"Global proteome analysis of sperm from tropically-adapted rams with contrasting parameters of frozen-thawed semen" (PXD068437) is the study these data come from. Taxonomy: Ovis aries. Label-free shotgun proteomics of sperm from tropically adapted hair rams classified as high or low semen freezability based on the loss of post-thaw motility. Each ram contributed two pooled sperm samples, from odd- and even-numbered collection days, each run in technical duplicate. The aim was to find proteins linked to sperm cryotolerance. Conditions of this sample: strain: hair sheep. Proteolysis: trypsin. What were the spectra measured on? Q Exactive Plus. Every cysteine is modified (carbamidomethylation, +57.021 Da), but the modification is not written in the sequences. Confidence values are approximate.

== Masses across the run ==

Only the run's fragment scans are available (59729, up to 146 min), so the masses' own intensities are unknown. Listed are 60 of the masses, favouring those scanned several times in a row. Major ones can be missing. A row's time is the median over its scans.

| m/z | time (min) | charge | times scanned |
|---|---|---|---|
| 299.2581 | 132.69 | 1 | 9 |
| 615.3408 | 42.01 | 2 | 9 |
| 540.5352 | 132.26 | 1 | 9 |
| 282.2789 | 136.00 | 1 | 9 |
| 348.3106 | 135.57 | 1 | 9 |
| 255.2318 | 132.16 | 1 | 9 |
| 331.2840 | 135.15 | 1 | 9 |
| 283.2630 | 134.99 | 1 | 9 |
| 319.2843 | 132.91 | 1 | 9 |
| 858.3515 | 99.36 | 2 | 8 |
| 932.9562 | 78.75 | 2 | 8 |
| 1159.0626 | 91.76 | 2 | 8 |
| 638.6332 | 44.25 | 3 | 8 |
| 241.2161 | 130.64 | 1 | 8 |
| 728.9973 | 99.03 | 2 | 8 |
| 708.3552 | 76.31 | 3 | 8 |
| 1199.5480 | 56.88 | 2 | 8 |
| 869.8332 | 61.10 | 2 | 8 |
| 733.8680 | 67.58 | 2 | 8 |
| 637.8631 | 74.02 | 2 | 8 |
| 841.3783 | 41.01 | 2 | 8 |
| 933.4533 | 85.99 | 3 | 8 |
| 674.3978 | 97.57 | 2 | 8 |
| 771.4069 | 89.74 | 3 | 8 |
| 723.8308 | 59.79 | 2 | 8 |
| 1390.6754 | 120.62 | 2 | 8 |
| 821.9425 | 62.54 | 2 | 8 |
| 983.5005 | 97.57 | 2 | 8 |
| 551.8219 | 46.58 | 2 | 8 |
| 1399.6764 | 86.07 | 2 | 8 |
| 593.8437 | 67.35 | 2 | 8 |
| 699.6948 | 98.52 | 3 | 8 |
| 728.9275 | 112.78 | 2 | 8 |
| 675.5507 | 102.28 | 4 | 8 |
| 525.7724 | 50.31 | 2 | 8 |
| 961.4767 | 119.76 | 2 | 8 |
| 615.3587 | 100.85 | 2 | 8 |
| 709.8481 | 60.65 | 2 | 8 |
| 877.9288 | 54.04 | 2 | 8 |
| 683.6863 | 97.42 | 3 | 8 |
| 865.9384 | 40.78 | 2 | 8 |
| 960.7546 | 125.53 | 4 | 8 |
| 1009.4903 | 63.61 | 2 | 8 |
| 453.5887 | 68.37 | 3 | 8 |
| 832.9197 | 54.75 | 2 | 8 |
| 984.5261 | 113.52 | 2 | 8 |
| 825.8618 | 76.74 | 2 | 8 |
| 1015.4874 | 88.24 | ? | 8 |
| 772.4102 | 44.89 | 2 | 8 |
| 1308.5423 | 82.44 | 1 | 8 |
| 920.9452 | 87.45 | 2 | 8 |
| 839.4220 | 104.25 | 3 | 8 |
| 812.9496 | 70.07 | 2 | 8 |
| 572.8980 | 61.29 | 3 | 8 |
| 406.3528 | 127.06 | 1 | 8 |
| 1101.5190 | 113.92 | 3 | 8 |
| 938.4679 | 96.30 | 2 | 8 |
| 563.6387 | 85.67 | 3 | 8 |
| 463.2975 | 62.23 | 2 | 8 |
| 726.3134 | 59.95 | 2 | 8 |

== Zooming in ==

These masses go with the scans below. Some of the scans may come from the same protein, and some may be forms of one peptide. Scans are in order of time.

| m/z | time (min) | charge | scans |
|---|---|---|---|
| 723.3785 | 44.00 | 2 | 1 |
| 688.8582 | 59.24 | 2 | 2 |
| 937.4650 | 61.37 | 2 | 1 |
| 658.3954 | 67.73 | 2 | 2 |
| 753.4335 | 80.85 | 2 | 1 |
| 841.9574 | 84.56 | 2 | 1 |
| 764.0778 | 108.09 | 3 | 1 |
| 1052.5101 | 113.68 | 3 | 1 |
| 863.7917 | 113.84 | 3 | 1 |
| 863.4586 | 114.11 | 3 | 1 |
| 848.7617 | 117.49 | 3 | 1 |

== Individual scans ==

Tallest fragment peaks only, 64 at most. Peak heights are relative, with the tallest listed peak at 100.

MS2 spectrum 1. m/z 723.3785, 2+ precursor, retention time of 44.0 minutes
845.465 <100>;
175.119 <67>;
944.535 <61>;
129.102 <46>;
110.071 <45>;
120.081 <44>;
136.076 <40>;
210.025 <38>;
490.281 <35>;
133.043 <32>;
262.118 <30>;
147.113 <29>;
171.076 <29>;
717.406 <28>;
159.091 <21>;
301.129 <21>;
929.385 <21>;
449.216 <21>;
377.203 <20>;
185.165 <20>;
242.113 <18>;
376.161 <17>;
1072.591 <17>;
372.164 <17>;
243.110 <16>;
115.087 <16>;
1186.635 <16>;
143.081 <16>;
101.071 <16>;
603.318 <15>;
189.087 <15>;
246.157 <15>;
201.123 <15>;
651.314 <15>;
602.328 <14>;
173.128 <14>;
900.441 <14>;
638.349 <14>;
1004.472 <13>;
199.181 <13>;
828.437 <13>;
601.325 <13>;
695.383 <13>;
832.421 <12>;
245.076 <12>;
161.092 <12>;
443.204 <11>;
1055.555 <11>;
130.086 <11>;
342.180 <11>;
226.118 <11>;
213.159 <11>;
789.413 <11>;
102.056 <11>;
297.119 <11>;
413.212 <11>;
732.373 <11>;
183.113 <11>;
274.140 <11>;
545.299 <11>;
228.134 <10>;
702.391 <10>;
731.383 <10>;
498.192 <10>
Ion assignments:
845.47 → y7
175.12 → y1
944.54 → y8
490.28 → y4
171.08 → b2-H2O
717.41 → y6
242.11 → b3-H2O
1072.59 → y9
1186.64 → y10
101.07 → imm(Q)
189.09 → b2
246.16 → y2
828.44 → y7-NH3
161.09 → a2
342.18 → int. NQV
413.21 → int. ANQV
Top hit: TSANQVQNIIMAR
Certainty: 0.99

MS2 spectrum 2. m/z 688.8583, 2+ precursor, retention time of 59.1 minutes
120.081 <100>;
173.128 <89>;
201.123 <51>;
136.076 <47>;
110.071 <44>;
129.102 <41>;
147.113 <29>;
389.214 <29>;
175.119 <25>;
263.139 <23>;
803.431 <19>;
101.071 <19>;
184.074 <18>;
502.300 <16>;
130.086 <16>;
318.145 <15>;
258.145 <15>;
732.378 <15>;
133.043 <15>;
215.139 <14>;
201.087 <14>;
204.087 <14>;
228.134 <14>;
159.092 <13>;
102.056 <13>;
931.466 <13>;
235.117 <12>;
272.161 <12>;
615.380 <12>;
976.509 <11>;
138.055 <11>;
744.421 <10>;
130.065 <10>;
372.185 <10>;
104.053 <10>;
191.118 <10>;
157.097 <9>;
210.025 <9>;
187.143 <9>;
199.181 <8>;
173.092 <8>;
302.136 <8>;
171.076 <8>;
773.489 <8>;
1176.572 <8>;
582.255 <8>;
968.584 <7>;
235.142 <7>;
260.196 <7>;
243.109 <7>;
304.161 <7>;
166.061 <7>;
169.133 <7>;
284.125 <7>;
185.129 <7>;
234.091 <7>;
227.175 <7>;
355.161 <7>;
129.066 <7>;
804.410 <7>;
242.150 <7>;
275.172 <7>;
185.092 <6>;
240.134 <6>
Ion assignments:
173.13 → a2
201.12 → b2
129.10 → y1-H2O
147.11 → y1
389.21 → y3
101.07 → imm(Q)
502.30 → y4
130.09 → y1-NH3
258.15 → y2-NH3
102.06 → imm(E)
272.16 → b3
615.38 → y5
976.51 → y8
744.42 → y6
372.19 → y3-NH3
104.05 → imm(M)
302.14 → int. AET
1176.57 → y10
284.13 → int. AET-H2O
275.17 → y2
Top hit: SLAETMELLNQK
Certainty: 0.99

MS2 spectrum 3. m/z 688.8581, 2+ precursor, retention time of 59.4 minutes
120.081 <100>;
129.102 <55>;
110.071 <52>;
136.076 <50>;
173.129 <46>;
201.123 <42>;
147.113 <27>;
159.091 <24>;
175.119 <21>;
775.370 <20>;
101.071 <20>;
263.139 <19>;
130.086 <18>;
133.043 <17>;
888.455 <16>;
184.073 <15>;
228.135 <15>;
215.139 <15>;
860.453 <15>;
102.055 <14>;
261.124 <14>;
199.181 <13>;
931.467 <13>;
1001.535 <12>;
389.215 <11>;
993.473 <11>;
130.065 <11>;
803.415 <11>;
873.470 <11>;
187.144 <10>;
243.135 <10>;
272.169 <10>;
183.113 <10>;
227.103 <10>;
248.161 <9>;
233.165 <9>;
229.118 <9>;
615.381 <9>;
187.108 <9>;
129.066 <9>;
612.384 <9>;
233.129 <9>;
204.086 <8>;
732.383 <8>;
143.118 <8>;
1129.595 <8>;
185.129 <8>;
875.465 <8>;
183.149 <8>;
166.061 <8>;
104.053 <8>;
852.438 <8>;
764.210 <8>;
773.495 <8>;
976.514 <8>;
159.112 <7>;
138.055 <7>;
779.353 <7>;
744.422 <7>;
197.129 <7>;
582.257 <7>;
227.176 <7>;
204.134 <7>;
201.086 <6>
The same precursor as scan 2 and at about the same time. Shared peaks include scan 2's b2, y1, y3, y5, y6 and y8.
Ion assignments:
129.10 → y1-H2O
173.13 → a2
201.12 → b2
147.11 → y1
101.07 → imm(Q)
130.09 → y1-NH3
102.06 → imm(E)
389.22 → y3
183.11 → b2-H2O
615.38 → y5
875.47 → y7
104.05 → imm(M)
976.51 → y8
744.42 → y6
Top hit: SLAETMELLNQK
Certainty: 0.99

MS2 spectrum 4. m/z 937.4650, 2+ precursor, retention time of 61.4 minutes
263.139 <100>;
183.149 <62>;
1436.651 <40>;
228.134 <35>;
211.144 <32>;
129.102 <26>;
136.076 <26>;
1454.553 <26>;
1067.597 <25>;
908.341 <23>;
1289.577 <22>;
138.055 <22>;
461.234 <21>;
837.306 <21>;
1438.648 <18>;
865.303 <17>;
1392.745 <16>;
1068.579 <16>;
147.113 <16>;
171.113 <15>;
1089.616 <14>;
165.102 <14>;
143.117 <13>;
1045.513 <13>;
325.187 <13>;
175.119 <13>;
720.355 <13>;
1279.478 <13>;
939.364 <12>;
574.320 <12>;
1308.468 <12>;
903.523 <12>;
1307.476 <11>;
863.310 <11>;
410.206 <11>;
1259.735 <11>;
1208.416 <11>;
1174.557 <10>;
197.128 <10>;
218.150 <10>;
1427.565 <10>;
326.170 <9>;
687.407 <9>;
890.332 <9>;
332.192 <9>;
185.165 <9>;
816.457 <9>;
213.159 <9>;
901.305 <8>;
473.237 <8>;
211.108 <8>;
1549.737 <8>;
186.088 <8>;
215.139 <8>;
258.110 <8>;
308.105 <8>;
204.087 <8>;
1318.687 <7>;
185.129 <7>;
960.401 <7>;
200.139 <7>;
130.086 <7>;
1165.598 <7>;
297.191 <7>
Ion assignments:
1436.65 → y12
228.13 → b2
129.10 → y1-H2O
1289.58 → y11
461.23 → y4
147.11 → y1
1045.51 → y9
325.19 → b3
574.32 → y5
1174.56 → y10
218.15 → y2
687.41 → y6
332.19 → y3
473.24 → int. PIFD
211.11 → b2-NH3
1549.74 → y13
200.14 → a2
130.09 → y1-NH3
297.19 → a3
Top hit: INPIFDENDELIENAK
Certainty: 0.99

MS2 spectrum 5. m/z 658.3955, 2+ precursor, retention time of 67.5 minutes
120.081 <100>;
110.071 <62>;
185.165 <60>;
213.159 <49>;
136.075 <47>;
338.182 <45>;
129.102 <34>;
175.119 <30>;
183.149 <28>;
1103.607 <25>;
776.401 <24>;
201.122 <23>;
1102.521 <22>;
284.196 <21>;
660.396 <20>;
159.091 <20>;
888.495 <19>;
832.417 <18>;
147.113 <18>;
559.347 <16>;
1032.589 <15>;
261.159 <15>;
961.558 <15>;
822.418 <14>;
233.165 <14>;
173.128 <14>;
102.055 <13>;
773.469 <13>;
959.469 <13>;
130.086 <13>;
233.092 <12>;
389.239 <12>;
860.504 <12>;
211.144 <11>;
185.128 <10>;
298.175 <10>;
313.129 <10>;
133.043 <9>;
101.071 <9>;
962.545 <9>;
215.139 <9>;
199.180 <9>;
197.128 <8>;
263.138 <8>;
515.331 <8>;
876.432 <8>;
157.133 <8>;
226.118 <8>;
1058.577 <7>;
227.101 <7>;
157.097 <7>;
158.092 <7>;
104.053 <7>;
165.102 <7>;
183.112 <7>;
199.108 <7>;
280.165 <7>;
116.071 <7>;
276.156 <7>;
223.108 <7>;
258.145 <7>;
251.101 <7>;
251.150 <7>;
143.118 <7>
Ion assignments:
185.17 → a2
213.16 → b2
129.10 → y1-H2O
284.20 → b3
660.40 → y6
147.11 → y1
559.35 → y5
1032.59 → y10
961.56 → y9
102.06 → imm(E)
773.47 → y7
130.09 → y1-NH3
389.24 → y3
860.50 → y8
276.16 → y2
258.15 → y2-H2O
Top hit: VLAATSLTGLLEK
Certainty: 0.99

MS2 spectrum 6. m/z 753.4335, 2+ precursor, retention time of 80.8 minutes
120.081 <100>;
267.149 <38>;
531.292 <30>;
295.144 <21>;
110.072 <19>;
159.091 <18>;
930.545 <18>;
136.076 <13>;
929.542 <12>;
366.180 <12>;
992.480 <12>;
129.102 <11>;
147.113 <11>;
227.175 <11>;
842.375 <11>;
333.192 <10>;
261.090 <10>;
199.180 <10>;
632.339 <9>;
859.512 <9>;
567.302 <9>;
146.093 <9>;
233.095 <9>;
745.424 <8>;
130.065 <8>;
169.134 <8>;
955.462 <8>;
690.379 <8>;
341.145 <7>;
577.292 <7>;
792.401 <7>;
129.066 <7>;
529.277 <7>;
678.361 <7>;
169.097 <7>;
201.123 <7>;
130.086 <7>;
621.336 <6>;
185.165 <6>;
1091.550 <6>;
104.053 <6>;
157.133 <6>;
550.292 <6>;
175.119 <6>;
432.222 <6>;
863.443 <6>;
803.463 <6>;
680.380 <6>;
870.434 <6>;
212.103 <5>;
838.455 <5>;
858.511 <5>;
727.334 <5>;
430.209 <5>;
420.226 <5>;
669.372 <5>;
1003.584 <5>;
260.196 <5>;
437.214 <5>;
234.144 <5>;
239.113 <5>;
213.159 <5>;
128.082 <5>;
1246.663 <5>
Ion assignments:
120.08 → imm(F)
129.10 → y1-H2O
147.11 → y1
227.18 → b2
199.18 → a2
690.38 → y7
577.29 → y6
130.09 → y1-NH3
803.46 → y8
1003.58 → y10
234.14 → y2
Top hit: ILFESLLLTQGGSK
Certainty: 0.99

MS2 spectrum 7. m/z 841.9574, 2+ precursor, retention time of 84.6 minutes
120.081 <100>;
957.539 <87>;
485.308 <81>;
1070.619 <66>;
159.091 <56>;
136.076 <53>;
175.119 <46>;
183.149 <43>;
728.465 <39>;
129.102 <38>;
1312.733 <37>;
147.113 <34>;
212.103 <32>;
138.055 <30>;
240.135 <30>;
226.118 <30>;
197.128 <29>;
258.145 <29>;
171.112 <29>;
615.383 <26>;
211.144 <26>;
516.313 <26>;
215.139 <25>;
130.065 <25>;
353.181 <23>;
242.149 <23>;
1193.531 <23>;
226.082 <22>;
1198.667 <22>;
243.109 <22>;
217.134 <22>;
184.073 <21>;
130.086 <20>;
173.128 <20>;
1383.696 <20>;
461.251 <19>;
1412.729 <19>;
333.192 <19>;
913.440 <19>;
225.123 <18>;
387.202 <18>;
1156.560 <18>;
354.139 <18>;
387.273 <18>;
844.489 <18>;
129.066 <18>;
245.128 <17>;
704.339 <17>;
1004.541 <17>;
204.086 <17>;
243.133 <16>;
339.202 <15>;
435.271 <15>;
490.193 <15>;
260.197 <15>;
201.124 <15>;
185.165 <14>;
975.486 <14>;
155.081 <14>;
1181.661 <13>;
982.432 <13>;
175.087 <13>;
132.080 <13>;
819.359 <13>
Ion assignments:
957.54 → y8
1070.62 → y9
175.12 → y1
728.47 → y6
1312.73 → y11
615.38 → y5
516.31 → y4
215.14 → a2
353.18 → b3-H2O
1198.67 → y10
225.12 → b2-H2O
387.27 → y3
243.13 → b2
1181.66 → y10-NH3
Top hit: ELQNQLNDIVELVR
Certainty: 0.99

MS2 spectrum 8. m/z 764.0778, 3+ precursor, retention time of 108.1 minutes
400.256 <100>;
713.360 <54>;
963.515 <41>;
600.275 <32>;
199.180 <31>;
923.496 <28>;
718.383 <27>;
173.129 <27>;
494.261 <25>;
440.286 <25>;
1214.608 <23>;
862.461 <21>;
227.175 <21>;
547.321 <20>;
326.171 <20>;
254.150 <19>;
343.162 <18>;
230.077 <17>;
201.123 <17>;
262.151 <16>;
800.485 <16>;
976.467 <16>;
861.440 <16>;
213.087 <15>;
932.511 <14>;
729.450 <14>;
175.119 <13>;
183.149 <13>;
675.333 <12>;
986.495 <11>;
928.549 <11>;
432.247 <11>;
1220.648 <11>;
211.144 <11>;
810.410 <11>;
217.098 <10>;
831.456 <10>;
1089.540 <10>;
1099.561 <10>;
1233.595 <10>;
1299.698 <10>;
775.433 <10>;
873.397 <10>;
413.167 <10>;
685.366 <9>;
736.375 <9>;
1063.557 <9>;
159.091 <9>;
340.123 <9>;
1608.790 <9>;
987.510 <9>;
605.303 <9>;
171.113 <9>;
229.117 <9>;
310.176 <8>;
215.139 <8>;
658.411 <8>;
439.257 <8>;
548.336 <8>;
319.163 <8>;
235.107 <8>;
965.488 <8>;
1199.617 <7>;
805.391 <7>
Ion assignments:
400.26 → y4
713.36 → b6
963.52 → y9
600.28 → b5
923.50 → b8
1214.61 → b11
862.46 → y8
547.32 → y5
326.17 → int. DIP
254.15 → int. PGV
1220.65 → y12
810.41 → b7
775.43 → y7
685.37 → a6
1063.56 → b20-H2O^2
340.12 → int. SHD
Top hit: FLSHDIPLFSGITSDLFPGVK
Certainty: 0.98

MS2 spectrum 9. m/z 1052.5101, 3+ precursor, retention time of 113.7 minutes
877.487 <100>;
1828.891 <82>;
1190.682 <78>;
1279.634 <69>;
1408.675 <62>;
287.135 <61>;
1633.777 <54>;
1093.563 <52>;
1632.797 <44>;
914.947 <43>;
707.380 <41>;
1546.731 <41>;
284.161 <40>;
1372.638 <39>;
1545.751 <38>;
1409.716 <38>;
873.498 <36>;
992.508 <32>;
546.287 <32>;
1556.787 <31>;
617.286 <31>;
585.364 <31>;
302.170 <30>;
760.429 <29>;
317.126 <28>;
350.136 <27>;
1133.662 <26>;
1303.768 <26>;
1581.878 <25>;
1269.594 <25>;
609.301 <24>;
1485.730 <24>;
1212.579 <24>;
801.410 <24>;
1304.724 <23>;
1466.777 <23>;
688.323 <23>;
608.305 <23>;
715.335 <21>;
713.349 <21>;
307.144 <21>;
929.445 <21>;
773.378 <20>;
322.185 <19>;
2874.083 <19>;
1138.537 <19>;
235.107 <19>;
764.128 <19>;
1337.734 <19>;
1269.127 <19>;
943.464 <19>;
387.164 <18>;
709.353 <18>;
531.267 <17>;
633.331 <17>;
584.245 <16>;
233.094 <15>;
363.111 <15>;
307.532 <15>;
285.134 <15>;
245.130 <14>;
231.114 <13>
Ion assignments:
877.49 → y8
1828.89 → y16
1279.63 → y11
1408.68 → y12
287.14 → int. ANT
1093.56 → y10
1632.80 → y14
914.95 → y16^2
707.38 → y6
284.16 → b3-H2O
1545.75 → y13
992.51 → y9
302.17 → b3
317.13 → int. MGQ
608.31 → y5
773.38 → y13^2
322.19 → y2
1138.54 → y20^2
Top hit: SITMGQLFGQFDPVSHEWTDGIVANTFR selected as M+2
Certainty: 0.90

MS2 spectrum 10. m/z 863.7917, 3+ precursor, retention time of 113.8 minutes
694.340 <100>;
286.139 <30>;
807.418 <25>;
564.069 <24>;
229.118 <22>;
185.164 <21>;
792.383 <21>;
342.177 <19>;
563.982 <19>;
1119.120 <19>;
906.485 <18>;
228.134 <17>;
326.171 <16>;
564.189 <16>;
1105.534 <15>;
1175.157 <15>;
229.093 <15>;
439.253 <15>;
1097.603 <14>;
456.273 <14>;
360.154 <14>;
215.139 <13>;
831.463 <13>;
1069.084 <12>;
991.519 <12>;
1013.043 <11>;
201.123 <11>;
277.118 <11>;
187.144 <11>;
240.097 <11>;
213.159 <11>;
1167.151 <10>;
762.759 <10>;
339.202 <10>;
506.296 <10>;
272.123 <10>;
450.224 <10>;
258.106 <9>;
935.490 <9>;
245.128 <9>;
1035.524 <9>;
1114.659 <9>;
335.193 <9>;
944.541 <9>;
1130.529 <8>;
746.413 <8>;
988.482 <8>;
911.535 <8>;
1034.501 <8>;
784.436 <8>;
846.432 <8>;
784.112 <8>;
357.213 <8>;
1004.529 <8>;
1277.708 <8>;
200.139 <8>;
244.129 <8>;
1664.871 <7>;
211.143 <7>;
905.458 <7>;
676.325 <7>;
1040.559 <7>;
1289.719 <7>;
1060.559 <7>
Ion assignments:
694.34 → y6
807.42 → y7
906.49 → y8
326.17 → int. PID
439.25 → int. IPID
1097.60 → b10-NH3
360.15 → int. PFD
831.46 → b7
506.30 → b4
450.22 → y4
1035.52 → y9
1114.66 → b10
335.19 → y3
944.54 → b8
1277.71 → b11
1664.87 → b14-H2O
676.33 → y6-H2O
Top hit: KYTIPIDLLGYEFEVIPFDTSK selected as M+1
Certainty: 0.99

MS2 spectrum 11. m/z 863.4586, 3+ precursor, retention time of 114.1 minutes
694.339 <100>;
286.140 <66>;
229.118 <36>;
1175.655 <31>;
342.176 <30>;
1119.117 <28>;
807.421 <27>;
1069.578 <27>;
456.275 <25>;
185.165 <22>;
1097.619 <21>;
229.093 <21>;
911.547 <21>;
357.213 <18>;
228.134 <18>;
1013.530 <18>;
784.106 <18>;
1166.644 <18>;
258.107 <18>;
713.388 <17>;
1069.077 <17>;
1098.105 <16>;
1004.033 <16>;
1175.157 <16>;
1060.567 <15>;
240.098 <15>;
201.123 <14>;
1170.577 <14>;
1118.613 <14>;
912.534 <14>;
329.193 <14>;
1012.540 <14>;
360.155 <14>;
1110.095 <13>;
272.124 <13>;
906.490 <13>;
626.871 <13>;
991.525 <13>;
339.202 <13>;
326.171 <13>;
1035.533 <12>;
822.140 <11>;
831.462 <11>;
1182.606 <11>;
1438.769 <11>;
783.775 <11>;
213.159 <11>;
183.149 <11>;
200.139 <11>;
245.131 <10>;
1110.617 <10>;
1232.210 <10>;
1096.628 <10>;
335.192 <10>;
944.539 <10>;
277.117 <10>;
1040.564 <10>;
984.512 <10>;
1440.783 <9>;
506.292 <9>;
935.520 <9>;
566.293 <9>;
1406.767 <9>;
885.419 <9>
Ion assignments:
694.34 → y6
807.42 → y7
1097.62 → b10-NH3
360.16 → int. PFD
906.49 → y8
326.17 → int. PID
1035.53 → y9
831.46 → b7
1182.61 → y10
1096.63 → b10-H2O
335.19 → y3
944.54 → b8
984.51 → y17-H2O^2
506.29 → b4
1406.77 → b12
Top hit: KYTIPIDLLGYEFEVIPFDTSK
Certainty: 0.90

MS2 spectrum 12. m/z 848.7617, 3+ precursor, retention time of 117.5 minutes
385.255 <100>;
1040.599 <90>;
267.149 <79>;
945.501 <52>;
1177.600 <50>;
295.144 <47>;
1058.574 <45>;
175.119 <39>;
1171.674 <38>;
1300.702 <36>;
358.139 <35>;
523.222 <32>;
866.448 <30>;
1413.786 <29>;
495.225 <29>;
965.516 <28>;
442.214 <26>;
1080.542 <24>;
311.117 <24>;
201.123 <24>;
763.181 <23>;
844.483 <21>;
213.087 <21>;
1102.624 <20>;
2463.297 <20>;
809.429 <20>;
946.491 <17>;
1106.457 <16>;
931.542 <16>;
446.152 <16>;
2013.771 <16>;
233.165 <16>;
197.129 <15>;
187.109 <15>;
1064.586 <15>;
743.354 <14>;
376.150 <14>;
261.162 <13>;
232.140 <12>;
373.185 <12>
Ion assignments:
385.26 → y3
267.15 → a2
945.50 → y8
295.14 → b2
1058.57 → y9
175.12 → y1
1171.67 → y10
1300.70 → y11
1413.79 → y12
442.21 → b3
201.12 → int. LS
213.09 → int. DP
446.15 → int. SNDE
233.17 → int. FL-CO
261.16 → int. FL
Top hit: FFFLSNDEMLEILSETKDPLR
Certainty: 0.90

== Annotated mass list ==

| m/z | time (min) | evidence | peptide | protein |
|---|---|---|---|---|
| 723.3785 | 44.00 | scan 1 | TSANQVQNIIMAR | Dynein axonemal heavy chain 12 (A0A836CSR3) |
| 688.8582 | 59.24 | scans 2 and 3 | SLAETMELLNQK | Dynein axonemal heavy chain 12 (A0A836CSR3) |
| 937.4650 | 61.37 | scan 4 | INPIFDENDELIENAK | Dynein axonemal heavy chain 12 (A0A836CSR3) |
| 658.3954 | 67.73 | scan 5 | VLAATSLTGLLEK | Dynein axonemal heavy chain 12 (A0A836CSR3) |
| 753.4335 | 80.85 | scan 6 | ILFESLLLTQGGSK | Dynein axonemal heavy chain 12 (A0A836CSR3) |
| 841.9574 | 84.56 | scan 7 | ELQNQLNDIVELVR | Dynein axonemal heavy chain 12 (A0A836CSR3) |
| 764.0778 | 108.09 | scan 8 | FLSHDIPLFSGITSDLFPGVK | Dynein axonemal heavy chain 12 (A0A836CSR3) |
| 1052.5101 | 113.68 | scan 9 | SITMGQLFGQFDPVSHEWTDGIVANTFR selected as M+2 | Dynein axonemal heavy chain 12 (A0A836CSR3) |
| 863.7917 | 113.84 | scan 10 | KYTIPIDLLGYEFEVIPFDTSK selected as M+1 | Dynein axonemal heavy chain 12 (A0A836CSR3) |
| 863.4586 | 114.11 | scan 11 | KYTIPIDLLGYEFEVIPFDTSK | Dynein axonemal heavy chain 12 (A0A836CSR3) |
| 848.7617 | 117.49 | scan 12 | FFFLSNDEMLEILSETKDPLR | Dynein axonemal heavy chain 12 (A0A836CSR3) |

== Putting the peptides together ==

- Scans 1, 2, 3, 4, 5, 6, 7, 8, 9, 10, 11 and 12: 10 peptides of Dynein axonemal heavy chain 12 (JEQ12_008366, A0A836CSR3). These scans cover residues 583-598, 978-990, 1019-1039, 1160-1173, 1488-1508, 1597-1624, 1945-1957, 2756-2767, 3660-3673 and 3831-3852 of its 4486 residues.